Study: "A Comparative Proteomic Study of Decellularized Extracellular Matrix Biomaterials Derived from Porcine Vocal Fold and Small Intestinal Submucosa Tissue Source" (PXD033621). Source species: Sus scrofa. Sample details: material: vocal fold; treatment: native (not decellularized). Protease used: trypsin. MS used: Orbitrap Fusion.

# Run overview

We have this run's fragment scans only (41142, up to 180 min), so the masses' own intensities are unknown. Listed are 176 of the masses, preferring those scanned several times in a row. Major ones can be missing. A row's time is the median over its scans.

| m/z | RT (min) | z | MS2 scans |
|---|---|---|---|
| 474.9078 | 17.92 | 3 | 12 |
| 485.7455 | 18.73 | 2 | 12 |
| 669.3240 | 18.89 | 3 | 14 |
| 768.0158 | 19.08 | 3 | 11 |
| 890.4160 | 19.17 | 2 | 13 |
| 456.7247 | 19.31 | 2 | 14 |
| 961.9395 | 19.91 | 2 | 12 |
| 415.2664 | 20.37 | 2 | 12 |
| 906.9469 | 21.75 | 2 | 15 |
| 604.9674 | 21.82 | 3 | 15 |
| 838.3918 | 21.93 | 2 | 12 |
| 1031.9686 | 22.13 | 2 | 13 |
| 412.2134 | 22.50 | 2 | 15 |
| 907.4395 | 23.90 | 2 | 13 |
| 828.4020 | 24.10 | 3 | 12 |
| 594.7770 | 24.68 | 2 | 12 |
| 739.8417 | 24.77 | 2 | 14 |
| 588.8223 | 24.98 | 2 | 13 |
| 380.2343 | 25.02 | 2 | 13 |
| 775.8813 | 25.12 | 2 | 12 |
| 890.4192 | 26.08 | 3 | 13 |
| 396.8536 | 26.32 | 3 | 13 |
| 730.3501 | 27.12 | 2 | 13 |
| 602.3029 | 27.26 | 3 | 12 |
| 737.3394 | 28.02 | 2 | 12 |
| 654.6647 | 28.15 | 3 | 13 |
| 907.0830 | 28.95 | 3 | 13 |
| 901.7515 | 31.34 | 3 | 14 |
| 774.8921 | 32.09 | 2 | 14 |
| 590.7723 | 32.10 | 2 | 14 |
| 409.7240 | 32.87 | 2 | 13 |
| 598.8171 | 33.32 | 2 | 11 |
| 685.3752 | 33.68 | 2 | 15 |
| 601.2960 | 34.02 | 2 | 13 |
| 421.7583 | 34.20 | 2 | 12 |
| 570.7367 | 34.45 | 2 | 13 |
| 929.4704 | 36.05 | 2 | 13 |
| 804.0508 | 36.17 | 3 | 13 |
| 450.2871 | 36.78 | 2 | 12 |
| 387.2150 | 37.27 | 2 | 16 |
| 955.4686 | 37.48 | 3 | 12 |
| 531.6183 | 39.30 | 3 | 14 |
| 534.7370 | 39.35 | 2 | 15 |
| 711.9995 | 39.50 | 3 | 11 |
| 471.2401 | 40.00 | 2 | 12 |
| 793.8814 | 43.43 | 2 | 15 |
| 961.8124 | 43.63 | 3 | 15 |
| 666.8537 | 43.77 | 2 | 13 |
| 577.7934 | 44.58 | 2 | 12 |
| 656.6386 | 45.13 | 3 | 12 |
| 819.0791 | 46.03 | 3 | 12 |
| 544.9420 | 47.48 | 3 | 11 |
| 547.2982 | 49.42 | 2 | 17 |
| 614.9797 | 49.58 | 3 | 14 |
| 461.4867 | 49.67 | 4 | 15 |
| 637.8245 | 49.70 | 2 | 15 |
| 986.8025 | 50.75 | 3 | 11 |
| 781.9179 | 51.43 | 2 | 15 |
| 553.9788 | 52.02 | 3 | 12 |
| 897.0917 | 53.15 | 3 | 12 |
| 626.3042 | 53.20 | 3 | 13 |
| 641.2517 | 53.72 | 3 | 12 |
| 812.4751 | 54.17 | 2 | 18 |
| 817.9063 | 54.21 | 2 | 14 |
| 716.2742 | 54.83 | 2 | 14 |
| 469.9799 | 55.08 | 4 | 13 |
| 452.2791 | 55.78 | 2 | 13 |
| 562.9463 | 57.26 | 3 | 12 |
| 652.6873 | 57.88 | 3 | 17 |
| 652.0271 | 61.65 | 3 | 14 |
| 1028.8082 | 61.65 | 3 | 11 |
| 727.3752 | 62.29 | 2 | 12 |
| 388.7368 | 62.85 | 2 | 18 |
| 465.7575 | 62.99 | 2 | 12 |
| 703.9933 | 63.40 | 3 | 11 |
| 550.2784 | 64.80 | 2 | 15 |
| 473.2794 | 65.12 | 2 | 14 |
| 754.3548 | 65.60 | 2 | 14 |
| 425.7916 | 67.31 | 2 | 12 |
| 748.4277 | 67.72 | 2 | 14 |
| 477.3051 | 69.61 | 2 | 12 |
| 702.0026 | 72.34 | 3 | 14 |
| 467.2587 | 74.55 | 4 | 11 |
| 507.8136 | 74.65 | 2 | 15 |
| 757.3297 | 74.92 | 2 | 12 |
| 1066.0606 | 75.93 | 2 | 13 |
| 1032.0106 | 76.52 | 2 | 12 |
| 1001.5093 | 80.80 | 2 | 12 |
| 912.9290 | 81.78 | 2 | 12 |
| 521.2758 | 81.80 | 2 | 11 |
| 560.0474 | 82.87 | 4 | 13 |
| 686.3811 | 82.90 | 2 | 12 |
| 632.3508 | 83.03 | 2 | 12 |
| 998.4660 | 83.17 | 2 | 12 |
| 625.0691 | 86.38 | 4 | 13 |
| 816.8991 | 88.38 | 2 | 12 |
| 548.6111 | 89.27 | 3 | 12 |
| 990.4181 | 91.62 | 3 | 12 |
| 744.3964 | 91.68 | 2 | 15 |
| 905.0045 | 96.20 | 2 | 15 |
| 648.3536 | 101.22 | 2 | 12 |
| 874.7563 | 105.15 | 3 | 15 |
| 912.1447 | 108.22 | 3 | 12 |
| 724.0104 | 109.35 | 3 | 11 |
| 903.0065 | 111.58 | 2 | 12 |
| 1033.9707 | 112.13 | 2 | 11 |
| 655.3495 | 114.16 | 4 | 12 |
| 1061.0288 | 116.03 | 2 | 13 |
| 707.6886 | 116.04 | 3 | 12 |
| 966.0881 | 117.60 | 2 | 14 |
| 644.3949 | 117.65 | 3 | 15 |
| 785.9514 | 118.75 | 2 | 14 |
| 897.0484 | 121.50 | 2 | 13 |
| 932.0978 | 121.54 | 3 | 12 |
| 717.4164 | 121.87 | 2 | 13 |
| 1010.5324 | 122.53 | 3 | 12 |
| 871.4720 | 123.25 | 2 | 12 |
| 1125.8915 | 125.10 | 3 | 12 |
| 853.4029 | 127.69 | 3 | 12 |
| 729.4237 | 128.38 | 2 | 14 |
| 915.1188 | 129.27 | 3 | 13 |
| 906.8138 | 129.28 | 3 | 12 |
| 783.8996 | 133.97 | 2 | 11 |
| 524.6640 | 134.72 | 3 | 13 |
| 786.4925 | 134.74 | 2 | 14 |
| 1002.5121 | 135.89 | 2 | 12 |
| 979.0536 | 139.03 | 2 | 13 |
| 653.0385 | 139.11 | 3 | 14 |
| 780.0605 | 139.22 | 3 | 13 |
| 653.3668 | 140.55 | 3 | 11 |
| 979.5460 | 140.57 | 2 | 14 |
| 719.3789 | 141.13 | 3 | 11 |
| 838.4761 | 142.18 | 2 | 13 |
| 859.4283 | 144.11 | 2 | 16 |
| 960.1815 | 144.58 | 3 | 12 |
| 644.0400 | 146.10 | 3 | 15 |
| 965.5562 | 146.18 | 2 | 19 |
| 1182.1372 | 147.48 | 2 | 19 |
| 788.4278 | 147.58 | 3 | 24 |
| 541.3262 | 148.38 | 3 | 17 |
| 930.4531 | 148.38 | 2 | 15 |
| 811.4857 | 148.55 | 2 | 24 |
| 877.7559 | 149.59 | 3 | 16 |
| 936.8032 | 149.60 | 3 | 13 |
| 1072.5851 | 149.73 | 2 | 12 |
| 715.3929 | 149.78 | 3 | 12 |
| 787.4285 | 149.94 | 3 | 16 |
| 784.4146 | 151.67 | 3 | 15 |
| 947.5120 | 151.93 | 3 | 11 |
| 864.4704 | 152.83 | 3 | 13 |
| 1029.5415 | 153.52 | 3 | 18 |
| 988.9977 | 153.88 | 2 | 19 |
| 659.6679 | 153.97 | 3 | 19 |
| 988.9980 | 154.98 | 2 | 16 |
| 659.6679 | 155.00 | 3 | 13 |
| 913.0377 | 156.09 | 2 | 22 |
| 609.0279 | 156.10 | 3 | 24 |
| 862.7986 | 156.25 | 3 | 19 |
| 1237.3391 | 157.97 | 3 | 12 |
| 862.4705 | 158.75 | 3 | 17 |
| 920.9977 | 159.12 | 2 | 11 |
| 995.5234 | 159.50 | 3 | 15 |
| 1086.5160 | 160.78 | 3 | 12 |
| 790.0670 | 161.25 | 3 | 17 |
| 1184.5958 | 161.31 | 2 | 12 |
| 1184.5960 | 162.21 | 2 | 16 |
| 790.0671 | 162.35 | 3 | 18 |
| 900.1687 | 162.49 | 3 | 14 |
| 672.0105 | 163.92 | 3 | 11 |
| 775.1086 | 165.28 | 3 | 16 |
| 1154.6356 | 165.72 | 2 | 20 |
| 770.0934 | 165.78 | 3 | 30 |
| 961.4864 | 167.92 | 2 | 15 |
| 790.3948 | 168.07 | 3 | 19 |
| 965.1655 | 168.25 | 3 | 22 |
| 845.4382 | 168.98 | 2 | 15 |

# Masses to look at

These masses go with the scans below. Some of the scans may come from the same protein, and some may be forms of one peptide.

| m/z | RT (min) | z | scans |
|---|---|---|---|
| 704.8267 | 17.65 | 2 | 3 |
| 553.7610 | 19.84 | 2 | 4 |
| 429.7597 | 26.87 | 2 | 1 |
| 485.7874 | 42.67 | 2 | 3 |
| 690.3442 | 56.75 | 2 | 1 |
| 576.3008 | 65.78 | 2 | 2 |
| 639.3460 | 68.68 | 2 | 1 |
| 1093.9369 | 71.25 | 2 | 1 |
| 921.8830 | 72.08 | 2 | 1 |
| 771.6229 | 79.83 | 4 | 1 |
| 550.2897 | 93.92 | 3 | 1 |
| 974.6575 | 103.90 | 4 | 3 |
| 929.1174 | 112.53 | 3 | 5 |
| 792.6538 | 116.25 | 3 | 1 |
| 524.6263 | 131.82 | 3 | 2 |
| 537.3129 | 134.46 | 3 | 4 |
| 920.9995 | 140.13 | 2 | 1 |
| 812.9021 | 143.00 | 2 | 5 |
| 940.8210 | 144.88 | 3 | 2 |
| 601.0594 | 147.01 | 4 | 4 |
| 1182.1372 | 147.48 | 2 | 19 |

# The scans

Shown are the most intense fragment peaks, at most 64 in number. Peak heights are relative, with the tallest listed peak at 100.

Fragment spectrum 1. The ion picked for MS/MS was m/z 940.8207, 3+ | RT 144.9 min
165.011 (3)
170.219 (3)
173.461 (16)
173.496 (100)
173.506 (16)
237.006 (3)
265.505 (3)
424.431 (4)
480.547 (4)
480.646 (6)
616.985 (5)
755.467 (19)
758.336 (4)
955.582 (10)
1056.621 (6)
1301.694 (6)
Ions assigned: y7 (755.467), y9 (955.582), y10 (1056.621), y12 (1301.694)
Possible peptides:
1) AESLTFQTWGADVINMTTVPEVVLAK (prob. 60%)
Protein: S-methyl-5'-thioadenosine phosphorylase (MTAP, A0A8D1JYN7), if the peptide is right

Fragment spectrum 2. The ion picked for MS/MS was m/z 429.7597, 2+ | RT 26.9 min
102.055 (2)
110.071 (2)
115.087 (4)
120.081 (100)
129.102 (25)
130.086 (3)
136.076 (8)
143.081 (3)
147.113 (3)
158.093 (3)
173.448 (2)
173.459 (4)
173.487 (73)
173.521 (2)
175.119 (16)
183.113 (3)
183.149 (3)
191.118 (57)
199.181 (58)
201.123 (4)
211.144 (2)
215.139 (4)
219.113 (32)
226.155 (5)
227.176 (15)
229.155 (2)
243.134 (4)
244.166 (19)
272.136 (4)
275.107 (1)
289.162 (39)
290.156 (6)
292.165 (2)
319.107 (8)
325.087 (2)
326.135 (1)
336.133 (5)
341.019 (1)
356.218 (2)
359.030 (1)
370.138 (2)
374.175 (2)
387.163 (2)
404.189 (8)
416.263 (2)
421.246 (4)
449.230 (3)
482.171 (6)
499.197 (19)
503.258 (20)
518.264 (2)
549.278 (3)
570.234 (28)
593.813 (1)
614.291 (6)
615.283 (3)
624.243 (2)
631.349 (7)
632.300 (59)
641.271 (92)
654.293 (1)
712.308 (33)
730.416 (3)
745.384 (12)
Ions assigned: y1 (147.113), y2 (244.166), y4 (518.264), y5 (631.349), y6 (730.416), y1-H2O (129.102), y1-NH3 (130.086), y2-H2O (226.155), b2-NH3 (211.144), precursor-NH3++ (421.246)
Possible peptides:
1) KVIC[Carboxymethyl]IPK (prob. 90%)
Protein: Aldo-keto reductase family 1 member A1 (AKR1A1, P50578)
Likely co-fragmented peptide: LLEVDNR/2 at m/z 429.74, with y1 (175.119), b2 (227.176), y2 (289.162), b3 (356.218), y3 (404.189), y4 (503.258), y5 (632.300), y6 (745.384)

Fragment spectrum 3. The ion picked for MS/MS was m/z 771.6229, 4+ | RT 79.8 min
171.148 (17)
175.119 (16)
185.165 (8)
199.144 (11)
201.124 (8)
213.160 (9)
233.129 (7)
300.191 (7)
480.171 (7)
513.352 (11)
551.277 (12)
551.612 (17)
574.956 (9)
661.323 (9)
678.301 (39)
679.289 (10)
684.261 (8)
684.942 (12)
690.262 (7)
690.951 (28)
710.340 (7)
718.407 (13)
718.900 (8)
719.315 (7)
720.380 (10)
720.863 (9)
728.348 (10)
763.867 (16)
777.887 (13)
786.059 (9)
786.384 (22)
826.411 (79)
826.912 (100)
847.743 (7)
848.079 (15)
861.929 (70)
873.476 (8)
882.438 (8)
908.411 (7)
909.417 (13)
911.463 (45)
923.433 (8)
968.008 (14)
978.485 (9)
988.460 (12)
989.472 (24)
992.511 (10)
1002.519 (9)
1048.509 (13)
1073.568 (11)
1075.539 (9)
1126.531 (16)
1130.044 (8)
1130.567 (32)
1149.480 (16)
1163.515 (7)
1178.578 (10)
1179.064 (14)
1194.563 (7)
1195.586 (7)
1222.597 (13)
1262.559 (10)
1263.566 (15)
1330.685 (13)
Ions assigned: y1 (175.119), y4 (513.352), y8 (989.472), y9 (1126.531), y12++ (720.380), y13++ (777.887), y14++ (826.411), y14+++ (551.277), y15++ (861.929), y15+++ (574.956), y16++ (911.463), y17++ (968.008), y18++ (1048.509), y19++ (1130.044), y20++ (1178.578), y20+++ (786.059), b2 (199.144), b7 (728.348), b9 (988.460), b10 (1149.480), b11 (1262.559), y10-NH3 (1222.597), b7-H2O (710.340), a2 (171.148), a3 (300.191), internal IV-CO (185.165), internal TV (201.124), internal IV (213.160), y14+++ isotope (551.612), y14++ isotope (826.912), b11 isotope (1263.566)
Possible peptides:
1) VVETDPSPYC[Carboxymethyl]IVAPDTVIHC[Carboxymethyl]EGEPIKR (prob. 99%)
Protein: Transitional endoplasmic reticulum ATPase (VCP, P03974)

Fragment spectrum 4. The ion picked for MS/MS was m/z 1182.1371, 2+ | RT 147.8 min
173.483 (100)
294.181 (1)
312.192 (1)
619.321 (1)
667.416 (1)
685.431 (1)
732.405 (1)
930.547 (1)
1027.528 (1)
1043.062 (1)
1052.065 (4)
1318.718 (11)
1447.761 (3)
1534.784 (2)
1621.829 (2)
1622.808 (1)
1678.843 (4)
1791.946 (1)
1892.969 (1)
Ions assigned: y5 (619.321), y6 (732.405), y8 (930.547), y12 (1318.718), y13 (1447.761), y14 (1534.784), y15 (1621.829), y16 (1678.843), y17 (1791.946), y18 (1892.969), y20++ (1052.065), b6 (685.431), y20-H2O++ (1043.062), b6-H2O (667.416), b10-H2O (1027.528), internal PLT-H2O (294.181), internal PLT (312.192)
Possible peptides:
1) IFPLTLGSSEPAGYVVIAC[Carboxymethyl]LVR (prob. 99%)
Protein: IgM (A0A480QMR6)

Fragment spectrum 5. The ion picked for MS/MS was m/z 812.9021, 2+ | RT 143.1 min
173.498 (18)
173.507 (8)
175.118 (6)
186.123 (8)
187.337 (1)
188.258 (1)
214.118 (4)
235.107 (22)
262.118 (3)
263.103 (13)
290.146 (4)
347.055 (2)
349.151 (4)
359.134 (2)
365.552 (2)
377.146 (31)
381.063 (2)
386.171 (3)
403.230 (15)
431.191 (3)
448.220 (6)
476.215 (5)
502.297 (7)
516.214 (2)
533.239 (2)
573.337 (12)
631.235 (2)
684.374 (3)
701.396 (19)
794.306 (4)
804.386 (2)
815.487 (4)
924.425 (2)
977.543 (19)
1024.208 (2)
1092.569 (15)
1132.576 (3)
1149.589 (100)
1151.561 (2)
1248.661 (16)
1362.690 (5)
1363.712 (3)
Ions assigned: y1 (175.118), y2 (290.146), y3 (403.230), y4 (502.297), y5 (573.337), y6 (701.396), y8 (977.543), y9 (1092.569), y10 (1149.589), y11 (1248.661), y12 (1362.690), b2 (263.103), b3 (377.146), b4 (476.215), b5 (533.239), y6-NH3 (684.374), y10-NH3 (1132.576), b3-H2O (359.134), b5-NH3 (516.214), b6-NH3 (631.235), b7-NH3 (794.306), a2 (235.107), a3 (349.151), a4 (448.220), precursor-NH3++ (804.386), internal NV-CO (186.123), internal NV (214.118), internal FN (262.118)
Possible peptides:
1) DFNVGDYIQAVLDR (prob. 99%)
Protein: Alpha-1,4 glucan phosphorylase (A0A4X1SEW9)

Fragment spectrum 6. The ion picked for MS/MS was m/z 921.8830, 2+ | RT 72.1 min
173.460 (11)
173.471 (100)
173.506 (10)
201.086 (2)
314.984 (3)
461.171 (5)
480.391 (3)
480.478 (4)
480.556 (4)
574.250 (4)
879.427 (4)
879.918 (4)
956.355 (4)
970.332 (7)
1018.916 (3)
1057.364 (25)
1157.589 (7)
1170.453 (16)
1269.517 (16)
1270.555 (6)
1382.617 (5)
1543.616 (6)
Ions assigned: y8 (970.332), y9 (1057.364), y10 (1170.453), y11 (1269.517), y13 (1543.616), b2 (201.086), b4 (461.171), b5 (574.250)
Possible peptides:
1) EAVC[Carboxymethyl]IVLSDDTC[Carboxymethyl]SDEK (prob. 90%)
Protein: Transitional endoplasmic reticulum ATPase (VCP, P03974)

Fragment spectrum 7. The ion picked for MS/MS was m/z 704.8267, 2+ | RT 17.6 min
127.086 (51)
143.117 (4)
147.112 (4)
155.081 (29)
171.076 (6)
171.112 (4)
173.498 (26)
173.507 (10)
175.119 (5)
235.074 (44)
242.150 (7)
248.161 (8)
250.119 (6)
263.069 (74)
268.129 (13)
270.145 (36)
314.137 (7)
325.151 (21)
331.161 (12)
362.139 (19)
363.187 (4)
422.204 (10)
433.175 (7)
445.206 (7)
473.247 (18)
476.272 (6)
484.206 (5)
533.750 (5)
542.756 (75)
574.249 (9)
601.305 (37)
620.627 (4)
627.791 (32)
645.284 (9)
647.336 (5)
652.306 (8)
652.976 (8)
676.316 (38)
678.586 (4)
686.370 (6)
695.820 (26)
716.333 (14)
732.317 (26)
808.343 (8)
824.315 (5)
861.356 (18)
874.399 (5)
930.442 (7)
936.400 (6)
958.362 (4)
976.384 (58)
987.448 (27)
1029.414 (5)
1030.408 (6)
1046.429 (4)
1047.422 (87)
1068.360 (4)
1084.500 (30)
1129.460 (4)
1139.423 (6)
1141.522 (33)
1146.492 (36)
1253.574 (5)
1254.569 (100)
Ions assigned: nothing assigned
Possible peptides: unknown

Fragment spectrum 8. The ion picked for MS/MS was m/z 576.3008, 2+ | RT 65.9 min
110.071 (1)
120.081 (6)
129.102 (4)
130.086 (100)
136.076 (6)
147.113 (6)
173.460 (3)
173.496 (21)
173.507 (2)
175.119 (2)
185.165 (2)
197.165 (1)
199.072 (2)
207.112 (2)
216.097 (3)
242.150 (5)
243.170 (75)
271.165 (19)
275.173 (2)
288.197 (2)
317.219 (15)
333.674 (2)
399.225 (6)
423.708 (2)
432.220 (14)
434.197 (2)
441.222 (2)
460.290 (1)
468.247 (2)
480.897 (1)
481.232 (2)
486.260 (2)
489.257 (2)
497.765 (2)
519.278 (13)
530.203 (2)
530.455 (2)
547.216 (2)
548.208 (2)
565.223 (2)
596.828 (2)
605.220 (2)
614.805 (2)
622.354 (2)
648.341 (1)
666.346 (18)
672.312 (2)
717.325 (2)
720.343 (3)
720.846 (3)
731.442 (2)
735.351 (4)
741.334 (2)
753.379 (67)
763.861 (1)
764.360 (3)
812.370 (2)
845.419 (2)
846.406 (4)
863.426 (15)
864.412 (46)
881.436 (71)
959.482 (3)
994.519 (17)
Ions assigned: nothing assigned
Possible peptides: unknown

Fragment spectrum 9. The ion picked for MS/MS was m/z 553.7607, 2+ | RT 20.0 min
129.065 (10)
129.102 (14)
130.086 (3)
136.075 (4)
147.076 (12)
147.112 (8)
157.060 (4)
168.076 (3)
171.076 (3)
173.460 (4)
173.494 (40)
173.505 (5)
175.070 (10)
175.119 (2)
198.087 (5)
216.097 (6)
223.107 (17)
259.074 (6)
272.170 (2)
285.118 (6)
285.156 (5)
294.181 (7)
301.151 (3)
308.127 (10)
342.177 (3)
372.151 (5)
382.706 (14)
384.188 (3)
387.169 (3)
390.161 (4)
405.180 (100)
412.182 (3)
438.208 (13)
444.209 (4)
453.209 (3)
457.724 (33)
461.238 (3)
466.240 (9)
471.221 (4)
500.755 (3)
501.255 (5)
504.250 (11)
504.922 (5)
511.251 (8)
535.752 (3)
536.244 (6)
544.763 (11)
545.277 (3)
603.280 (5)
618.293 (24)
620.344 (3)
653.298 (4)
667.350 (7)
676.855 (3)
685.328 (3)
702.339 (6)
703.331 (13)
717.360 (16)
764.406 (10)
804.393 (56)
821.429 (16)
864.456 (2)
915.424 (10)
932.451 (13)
Ions assigned: y1 (147.112), y2 (308.127), y3 (405.180), y4 (504.250), y5 (618.293), y6 (717.360), y7 (804.393), y8 (932.451), b2 (175.070), b4 (390.161), b6 (603.280), b7 (702.339), y1-H2O (129.102), y1-NH3 (130.086), y3-H2O (387.169), y8-NH3 (915.424), y8-H2O++ (457.724), b2-H2O (157.060), b3-H2O (285.118), b4-H2O (372.151), b5-H2O (471.221), a2 (147.076), precursor-H2O++ (544.763), internal SQ-H2O (198.087), internal SQ (216.097), internal PC[Carboxymethyl] (259.074), internal SVN (301.151)
Possible peptides:
1) SSQSVNVPC[Carboxymethyl]K (prob. 99%)
Protein: IgM (A0A480QMR6)

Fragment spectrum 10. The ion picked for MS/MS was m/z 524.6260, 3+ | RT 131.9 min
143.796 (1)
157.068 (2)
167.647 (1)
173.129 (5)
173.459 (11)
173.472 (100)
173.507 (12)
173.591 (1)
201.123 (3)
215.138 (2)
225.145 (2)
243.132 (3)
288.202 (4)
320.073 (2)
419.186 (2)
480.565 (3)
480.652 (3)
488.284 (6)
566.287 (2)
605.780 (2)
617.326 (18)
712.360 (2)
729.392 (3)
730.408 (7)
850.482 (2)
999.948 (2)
Ions assigned: y2 (288.202), y4 (488.284), y5 (617.326), y6 (730.408), b2 (201.123), b7-NH3 (712.360), a2 (173.129)
Possible peptides:
1) SLQTLGEIIEAELR (prob. 90%)
Protein: Phenylalanine--tRNA ligase alpha subunit (FARSA, A0A8D1XVD5)

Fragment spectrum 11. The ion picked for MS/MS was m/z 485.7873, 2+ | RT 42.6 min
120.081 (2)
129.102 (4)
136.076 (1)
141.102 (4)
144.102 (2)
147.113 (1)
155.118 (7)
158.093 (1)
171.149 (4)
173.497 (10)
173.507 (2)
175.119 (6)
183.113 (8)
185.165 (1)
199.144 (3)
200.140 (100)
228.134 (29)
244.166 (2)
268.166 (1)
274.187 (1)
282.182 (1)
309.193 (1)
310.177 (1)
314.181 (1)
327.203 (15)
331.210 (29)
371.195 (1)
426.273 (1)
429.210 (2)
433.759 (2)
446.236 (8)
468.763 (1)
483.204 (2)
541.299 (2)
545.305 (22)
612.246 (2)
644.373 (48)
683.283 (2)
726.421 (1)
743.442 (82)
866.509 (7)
Ions assigned: y1 (175.119), y2 (274.187), y3 (331.210), y4 (446.236), y5 (545.305), y6 (644.373), y7 (743.442), b2 (228.134), b3 (327.203), b4 (426.273), y1-NH3 (158.093), y3-NH3 (314.181), y4-NH3 (429.210), y7-NH3 (726.421), b3-H2O (309.193), b3-NH3 (310.177), a2 (200.140), internal VV-CO (171.149), internal VV (199.144), internal VVDG (371.195)
Possible peptides:
1) NIVVVDGVR (prob. 99%)
Protein: Trifunctional enzyme subunit beta, mitochondrial (HADHB, A0A8D1ME30)

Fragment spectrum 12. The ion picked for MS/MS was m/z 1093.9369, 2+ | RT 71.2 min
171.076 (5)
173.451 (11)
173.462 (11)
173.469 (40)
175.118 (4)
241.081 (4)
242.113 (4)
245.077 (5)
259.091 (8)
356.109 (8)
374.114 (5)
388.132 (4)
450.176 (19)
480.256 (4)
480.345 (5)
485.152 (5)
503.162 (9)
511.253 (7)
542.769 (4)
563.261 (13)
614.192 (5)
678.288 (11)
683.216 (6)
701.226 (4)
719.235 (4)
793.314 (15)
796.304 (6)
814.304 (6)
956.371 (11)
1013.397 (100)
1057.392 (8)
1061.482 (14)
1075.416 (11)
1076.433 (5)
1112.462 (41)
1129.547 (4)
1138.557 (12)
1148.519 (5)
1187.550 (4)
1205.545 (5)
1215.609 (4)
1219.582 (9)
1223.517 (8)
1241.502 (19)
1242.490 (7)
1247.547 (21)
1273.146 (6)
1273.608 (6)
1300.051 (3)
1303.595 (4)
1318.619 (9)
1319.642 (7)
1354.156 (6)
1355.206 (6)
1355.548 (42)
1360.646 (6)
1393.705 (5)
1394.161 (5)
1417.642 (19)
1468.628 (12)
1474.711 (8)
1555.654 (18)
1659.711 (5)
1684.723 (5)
Ions assigned: y1 (175.118), y4 (450.176), y5 (563.261), y6 (678.288), y7 (793.314), y8 (956.371), y9 (1013.397), y10 (1112.462), y11 (1241.502), y12 (1355.548), y13 (1468.628), y14 (1555.654), y15 (1684.723), b2 (245.077), b3 (374.114), b4 (503.162), b6 (719.235), b9 (1075.416), y11-H2O (1223.517), b3-H2O (356.109), b4-H2O (485.152), b5-H2O (614.192), b6-H2O (701.226), b7-H2O (814.304), b9-H2O (1057.392), internal EE-H2O (241.081), internal EE (259.091), internal EEE (388.132)
Possible peptides:
1) EDEEESLNEVGYDDIGGC[Carboxymethyl]R (prob. 99%)
Protein: Transitional endoplasmic reticulum ATPase (VCP, P03974)

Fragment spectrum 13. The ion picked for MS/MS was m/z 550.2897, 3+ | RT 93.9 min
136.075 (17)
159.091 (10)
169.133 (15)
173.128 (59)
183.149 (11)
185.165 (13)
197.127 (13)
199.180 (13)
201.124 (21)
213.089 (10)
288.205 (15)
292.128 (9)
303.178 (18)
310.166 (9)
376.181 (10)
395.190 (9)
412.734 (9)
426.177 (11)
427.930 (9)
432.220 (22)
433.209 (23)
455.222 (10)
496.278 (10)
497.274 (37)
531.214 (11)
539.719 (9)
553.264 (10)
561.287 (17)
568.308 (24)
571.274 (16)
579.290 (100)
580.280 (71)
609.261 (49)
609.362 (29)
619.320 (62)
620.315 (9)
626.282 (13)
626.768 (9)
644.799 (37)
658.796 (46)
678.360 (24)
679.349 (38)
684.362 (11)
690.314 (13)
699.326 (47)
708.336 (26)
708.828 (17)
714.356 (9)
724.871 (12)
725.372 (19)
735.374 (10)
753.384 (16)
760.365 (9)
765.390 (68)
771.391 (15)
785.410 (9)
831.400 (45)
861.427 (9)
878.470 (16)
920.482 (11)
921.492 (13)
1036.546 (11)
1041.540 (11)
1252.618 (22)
Ions assigned: y2 (303.178), y3 (432.220), y4 (579.290), y5 (678.360), y6 (765.390), y7 (878.470), y9 (1036.546), y11 (1252.618), y13++ (724.871), b2 (201.124), b8 (771.391), b8-H2O (753.384), a2 (173.128), internal PVSESA (571.274), y13++ isotope (725.372)
Possible peptides:
1) SLPVSESALSVFEQR (prob. 99%)
Protein: Complement C8 gamma chain (C8G, A0A287AFQ4)

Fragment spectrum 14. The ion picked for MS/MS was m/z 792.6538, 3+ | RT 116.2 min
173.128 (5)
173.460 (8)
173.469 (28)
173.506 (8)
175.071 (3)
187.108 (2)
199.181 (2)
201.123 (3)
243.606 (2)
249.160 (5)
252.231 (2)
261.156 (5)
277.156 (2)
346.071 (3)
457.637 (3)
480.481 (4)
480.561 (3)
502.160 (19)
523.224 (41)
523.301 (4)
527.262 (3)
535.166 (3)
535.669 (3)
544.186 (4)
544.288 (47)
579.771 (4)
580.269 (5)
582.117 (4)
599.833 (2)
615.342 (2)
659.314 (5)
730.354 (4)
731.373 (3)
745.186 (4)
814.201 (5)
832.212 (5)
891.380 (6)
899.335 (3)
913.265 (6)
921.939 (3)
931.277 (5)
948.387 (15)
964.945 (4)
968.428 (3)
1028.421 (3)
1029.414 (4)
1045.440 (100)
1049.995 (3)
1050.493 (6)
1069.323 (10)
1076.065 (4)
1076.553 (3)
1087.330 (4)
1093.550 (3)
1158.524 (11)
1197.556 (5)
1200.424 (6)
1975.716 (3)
Ions assigned: y2 (261.156), y4 (544.288), y5 (659.314), y6 (730.354), y8 (948.387), y9 (1045.440), y9++ (523.224), y10 (1158.524), y10++ (579.771), b5 (582.117), b6 (745.186), b7 (832.212), b8 (931.277), y4-NH3 (527.262), y9-NH3 (1028.421), b3-H2O (346.071), b7-H2O (814.201), b8-H2O (913.265), b10-H2O (1087.330), b11-H2O (1200.424), a2 (175.071), internal SI-CO (173.128), internal SV (187.108), internal SI (201.123), internal PGC[Carboxymethyl]AD (502.160), y10++ isotope (580.269)
Possible peptides:
1) DSC[Carboxymethyl]GC[Carboxymethyl]YSVSSILPGC[Carboxymethyl]ADPWNK (prob. 99%)
Protein: IgM (A0A480QMR6)

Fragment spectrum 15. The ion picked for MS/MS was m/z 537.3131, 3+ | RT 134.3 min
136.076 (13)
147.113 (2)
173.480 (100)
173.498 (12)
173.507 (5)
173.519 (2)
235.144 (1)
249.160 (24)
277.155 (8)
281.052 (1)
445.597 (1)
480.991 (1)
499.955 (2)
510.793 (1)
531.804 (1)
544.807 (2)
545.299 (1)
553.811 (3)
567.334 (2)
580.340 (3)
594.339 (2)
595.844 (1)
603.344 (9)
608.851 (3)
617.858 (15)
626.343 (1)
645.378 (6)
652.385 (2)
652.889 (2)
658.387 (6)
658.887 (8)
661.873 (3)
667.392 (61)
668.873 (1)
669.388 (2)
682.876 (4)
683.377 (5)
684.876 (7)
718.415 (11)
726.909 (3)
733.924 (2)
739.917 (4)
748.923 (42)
Ions assigned: nothing assigned
Possible peptides: unassigned

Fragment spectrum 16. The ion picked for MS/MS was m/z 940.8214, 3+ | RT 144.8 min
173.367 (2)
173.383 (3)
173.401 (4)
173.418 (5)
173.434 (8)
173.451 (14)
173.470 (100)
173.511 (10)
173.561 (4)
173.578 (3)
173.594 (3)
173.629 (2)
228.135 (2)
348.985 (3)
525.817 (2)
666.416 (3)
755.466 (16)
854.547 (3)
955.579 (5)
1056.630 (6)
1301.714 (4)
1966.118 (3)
Ions assigned: y7 (755.466), y9 (955.579), y10 (1056.630), y12 (1301.714)
Possible peptides:
1) AESLTFQTWGADVINMTTVPEVVLAK (prob. 60%)
Protein: S-methyl-5'-thioadenosine phosphorylase (MTAP, A0A8D1JYN7), if the peptide is right

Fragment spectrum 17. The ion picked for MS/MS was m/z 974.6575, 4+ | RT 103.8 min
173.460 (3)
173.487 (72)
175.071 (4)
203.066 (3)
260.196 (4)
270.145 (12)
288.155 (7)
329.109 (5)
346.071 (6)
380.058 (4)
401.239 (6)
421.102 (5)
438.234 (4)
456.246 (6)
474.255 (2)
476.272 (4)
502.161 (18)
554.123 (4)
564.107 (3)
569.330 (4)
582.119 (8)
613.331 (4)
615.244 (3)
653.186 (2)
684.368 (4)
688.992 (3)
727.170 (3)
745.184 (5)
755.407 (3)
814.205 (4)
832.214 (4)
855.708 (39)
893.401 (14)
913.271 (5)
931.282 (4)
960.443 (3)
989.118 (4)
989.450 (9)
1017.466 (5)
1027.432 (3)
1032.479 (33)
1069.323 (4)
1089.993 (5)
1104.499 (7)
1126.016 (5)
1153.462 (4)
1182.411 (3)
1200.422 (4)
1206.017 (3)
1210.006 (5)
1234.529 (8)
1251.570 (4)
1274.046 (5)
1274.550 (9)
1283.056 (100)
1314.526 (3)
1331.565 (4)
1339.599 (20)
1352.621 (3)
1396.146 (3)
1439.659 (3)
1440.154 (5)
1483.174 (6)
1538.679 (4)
Against scan 14, the neutral mass is about 1519.66 Da heavier. Recurring here: scan 14's b5, b6, b7 and b8. Moved by the same mass, divided by the ion's charge: that scan's y9++ to 1283.056 (y23++ here), y10++ to 1339.599 (y24++ here).
Ions assigned: y2 (260.196), y4 (476.272), y5 (613.331), y6 (684.368), y7 (755.407), y9 (1017.466), y10 (1104.499), y11 (1251.570), y12 (1352.621), y14 (1538.679), y18++ (1032.479), y19++ (1089.993), y21++ (1206.017), y22++ (1234.529), y23++ (1283.056), y23+++ (855.708), y24++ (1339.599), y24+++ (893.401), y25++ (1396.146), y26++ (1439.659), y27++ (1483.174), y27+++ (989.118), b2 (203.066), b4 (421.102), b5 (582.119), b6 (745.184), b7 (832.214), b8 (931.282), y23-H2O++ (1274.046), y23-NH3++ (1274.550), b3-H2O (346.071), b5-H2O (564.107), b6-H2O (727.170), b7-H2O (814.205), b8-H2O (913.271), b11-H2O (1200.422), b24-NH3++ (1314.526), a2 (175.071), a5 (554.123), internal SSI-H2O (270.145), internal SSI (288.155), internal C[Carboxymethyl]GC[Carboxymethyl] (380.058), internal SSIL (401.239), internal PGC[Carboxymethyl]AD (502.161), y27+++ isotope (989.450), y26++ isotope (1440.154)
Possible peptides:
1) DSC[Carboxymethyl]GC[Carboxymethyl]YSVSSILPGC[Carboxymethyl]ADPWNKGETFSC[Carboxymethyl]TAAHSELK (prob. 99%)
Protein: IgM (A0A480QMR6)

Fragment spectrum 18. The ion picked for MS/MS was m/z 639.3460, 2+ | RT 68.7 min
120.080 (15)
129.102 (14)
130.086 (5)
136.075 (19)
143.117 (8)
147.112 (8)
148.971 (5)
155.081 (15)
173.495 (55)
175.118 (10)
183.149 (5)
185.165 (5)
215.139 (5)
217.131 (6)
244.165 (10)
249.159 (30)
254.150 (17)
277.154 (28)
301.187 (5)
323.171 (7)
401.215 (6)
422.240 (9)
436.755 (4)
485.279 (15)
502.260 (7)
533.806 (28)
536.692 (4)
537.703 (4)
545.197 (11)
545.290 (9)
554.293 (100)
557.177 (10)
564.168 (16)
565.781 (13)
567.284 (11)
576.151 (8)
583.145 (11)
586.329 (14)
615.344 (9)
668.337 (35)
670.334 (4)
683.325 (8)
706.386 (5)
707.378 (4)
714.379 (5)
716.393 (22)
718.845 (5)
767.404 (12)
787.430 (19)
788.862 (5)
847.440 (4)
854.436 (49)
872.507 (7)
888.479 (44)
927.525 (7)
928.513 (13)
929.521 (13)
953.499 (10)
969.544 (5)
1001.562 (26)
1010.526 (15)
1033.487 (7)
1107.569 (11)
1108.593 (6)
Ions assigned: y1 (175.118), y5 (567.284), y6 (668.337), y7 (767.404), y8 (854.436), y9 (953.499), y10 (1010.526), y11 (1107.569), y11++ (554.293), y11-H2O++ (545.290), a2 (143.117), internal PGV (254.150), immonium F (120.080)
Possible peptides:
1) GIPGVSVTSFSAR (prob. 99%)
Protein: NIF3-like protein 1 (NIF3L1, A0A8D1NX38)

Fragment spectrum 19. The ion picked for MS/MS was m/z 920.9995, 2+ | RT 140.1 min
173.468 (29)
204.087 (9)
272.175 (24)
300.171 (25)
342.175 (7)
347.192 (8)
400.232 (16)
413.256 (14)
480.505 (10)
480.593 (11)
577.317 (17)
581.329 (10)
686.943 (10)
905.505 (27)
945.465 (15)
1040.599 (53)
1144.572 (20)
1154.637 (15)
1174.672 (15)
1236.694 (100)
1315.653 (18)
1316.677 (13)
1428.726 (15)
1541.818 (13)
Ions assigned: y3 (347.192), y10 (1040.599), y11 (1154.637), y12 (1315.653), y13 (1428.726), y14 (1541.818), b2 (300.171), b3 (413.256), a2 (272.175), internal PGLAEL (581.329)
Possible peptides:
1) WLLLC[Carboxymethyl]NPGLAELIAEK (prob. 90%)
Protein: Alpha-1,4 glucan phosphorylase (A0A4X1SEW9)

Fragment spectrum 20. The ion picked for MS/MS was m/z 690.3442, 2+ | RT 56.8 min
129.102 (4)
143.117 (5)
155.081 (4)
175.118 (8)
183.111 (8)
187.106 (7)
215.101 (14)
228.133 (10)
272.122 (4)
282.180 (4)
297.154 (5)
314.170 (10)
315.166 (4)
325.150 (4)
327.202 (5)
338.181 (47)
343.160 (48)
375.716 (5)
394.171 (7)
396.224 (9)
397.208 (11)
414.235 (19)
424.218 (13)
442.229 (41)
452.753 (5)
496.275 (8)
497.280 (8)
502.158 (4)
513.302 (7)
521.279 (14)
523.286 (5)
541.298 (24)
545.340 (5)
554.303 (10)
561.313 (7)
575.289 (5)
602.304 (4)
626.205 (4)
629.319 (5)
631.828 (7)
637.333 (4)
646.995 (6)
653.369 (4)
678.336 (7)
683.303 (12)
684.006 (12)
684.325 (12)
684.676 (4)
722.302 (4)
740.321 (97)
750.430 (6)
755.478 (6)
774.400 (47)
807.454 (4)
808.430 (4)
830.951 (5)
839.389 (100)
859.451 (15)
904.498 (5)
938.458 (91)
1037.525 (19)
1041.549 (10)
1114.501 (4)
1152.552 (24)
Ions assigned: y1 (175.118), y2 (338.181), y5 (683.303), y6 (740.321), y7 (839.389), y8 (938.458), y9 (1037.525), y10 (1152.552), b3 (228.133), b4 (343.160), b5 (442.229), b6 (541.298), b4-H2O (325.150), b5-H2O (424.218), b6-H2O (523.286), a4 (315.166), a5 (414.235), a6 (513.302), internal VD-CO (187.106), internal VD (215.101), internal VDV (314.170)
Possible peptides:
1) GAVDVVVGETDYR (prob. 99%)
Protein: Complement C8 gamma chain (C8G, A0A287AFQ4)

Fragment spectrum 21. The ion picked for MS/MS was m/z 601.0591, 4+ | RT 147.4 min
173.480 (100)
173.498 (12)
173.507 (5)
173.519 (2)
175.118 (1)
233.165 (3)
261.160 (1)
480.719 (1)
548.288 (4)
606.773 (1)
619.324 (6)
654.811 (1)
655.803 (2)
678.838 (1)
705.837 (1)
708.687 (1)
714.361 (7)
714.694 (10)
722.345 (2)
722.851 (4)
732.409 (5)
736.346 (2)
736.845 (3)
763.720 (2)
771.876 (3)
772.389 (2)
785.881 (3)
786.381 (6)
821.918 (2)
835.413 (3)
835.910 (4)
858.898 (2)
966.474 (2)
Ions assigned: y1 (175.118), y4 (548.288), y5 (619.324), y6 (732.409), y16++ (858.898), b2 (261.160), a2 (233.165)
Possible peptides:
1) IFPLTLGSSEPAGYVVIAC[Carboxymethyl]LVR with a calcium ion in place of two protons (+37.947 Da) (unlocalised) (prob. 40%)
Protein: IgM (A0A480QMR6), if the peptide is right

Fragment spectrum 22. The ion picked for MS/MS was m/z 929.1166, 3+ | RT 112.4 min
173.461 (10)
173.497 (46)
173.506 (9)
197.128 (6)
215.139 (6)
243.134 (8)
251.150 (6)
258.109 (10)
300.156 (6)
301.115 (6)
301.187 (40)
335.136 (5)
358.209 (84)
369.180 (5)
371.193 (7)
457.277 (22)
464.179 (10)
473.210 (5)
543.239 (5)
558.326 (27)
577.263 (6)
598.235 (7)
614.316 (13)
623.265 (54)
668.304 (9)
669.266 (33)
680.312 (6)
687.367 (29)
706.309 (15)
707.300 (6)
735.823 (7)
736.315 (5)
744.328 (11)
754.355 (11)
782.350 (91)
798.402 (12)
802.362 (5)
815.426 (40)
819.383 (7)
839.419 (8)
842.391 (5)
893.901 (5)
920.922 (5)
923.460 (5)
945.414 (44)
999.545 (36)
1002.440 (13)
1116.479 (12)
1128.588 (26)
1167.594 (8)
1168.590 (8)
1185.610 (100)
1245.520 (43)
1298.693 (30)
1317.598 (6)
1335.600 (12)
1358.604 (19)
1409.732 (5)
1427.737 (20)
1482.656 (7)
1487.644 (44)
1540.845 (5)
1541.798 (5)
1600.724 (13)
Ions assigned: y3 (301.187), y4 (358.209), y5 (457.277), y6 (558.326), y7 (687.367), y8 (815.426), y10 (999.545), y11 (1128.588), y12 (1185.610), y13 (1298.693), y14 (1427.737), b2 (251.150), b5 (598.235), b6 (669.266), b6++ (335.136), b7 (782.350), b8 (945.414), b8++ (473.210), b9 (1002.440), b10 (1116.479), b11 (1245.520), b11++ (623.265), b12 (1358.604), b13 (1487.644), b13++ (744.328), b14 (1600.724), b16++ (893.901), y8-NH3 (798.402), y12-H2O (1167.594), y12-NH3 (1168.590), y14-H2O (1409.732), a7 (754.355), internal EL-CO (215.139), internal EL (243.134), internal QE (258.109), internal EIG (300.156), internal GNE (301.115), internal LQE (371.193), internal YGNE (464.179)
Possible peptides:
1) HIDC[Carboxymethyl]AAIYGNELEIGEALQETVGPGK (prob. 99%)
Protein: Aldo-keto reductase family 1 member A1 (AKR1A1, P50578)

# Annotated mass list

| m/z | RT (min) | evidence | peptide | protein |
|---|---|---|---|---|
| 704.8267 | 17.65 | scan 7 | not assigned | - |
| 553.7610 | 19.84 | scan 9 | SSQSVNVPC[Carboxymethyl]K | IgM (A0A480QMR6) |
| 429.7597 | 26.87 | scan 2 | KVIC[Carboxymethyl]IPK | AKR1A1 |
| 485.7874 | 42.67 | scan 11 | NIVVVDGVR | HADHB |
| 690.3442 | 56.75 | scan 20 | GAVDVVVGETDYR | C8G |
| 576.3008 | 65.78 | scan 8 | not assigned | - |
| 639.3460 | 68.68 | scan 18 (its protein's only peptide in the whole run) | GIPGVSVTSFSAR | NIF3L1 (rests on one peptide) |
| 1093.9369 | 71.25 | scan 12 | EDEEESLNEVGYDDIGGC[Carboxymethyl]R | VCP |
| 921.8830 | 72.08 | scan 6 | EAVC[Carboxymethyl]IVLSDDTC[Carboxymethyl]SDEK | VCP |
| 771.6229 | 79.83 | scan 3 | VVETDPSPYC[Carboxymethyl]IVAPDTVIHC[Carboxymethyl]EGEPIKR | VCP |
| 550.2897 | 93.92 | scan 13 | SLPVSESALSVFEQR | C8G |
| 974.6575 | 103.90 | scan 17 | DSC[Carboxymethyl]GC[Carboxymethyl]YSVSSILPGC[Carboxymethyl]ADPWNKGETFSC[Carboxymethyl]TAAHSELK | IgM (A0A480QMR6) |
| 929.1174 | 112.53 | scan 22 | HIDC[Carboxymethyl]AAIYGNELEIGEALQETVGPGK | AKR1A1 |
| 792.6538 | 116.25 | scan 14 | DSC[Carboxymethyl]GC[Carboxymethyl]YSVSSILPGC[Carboxymethyl]ADPWNK | IgM (A0A480QMR6) |
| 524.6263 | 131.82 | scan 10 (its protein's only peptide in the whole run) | SLQTLGEIIEAELR | FARSA (rests on one peptide) |
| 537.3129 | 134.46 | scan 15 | not assigned | - |
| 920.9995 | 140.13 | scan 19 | WLLLC[Carboxymethyl]NPGLAELIAEK | Alpha-1,4 glucan phosphorylase (A0A4X1SEW9) |
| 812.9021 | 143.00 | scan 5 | DFNVGDYIQAVLDR | Alpha-1,4 glucan phosphorylase (A0A4X1SEW9) |
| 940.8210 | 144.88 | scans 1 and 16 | AESLTFQTWGADVINMTTVPEVVLAK (uncertain) | MTAP, if the peptide is right |
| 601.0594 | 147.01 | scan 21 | IFPLTLGSSEPAGYVVIAC[Carboxymethyl]LVR with a calcium ion in place of two protons (+37.947 Da); the site is not settled (only a guess) | IgM (A0A480QMR6), if the peptide is right |
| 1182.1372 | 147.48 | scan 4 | IFPLTLGSSEPAGYVVIAC[Carboxymethyl]LVR | IgM (A0A480QMR6) |

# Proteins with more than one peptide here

- Scans 2 and 22: 2 peptides of Aldo-keto reductase family 1 member A1 (AKR1A1, P50578). These scans cover residues 43-68 and 257-263 of its 325 residues.
- Scans 3, 6 and 12: 3 peptides of Transitional endoplasmic reticulum ATPase (VCP, P03974). These scans cover residues 66-81 and 165-210 of its 806 residues.
- Scans 4, 9, 14 and 17: 4 peptides of IgM (A0A480QMR6). These scans cover residues 47-68, 130-139 and 205-239 of its 381 residues. Scan 21 may belong here too.
- Scans 5 and 19: 2 peptides of Alpha-1,4 glucan phosphorylase (A0A4X1SEW9). These scans cover residues 257-270 and 492-507 of its 888 residues.
- Scans 13 and 20: 2 peptides of Complement C8 gamma chain (C8G, A0A287AFQ4). These scans cover residues 149-161 and 182-196 of its 257 residues.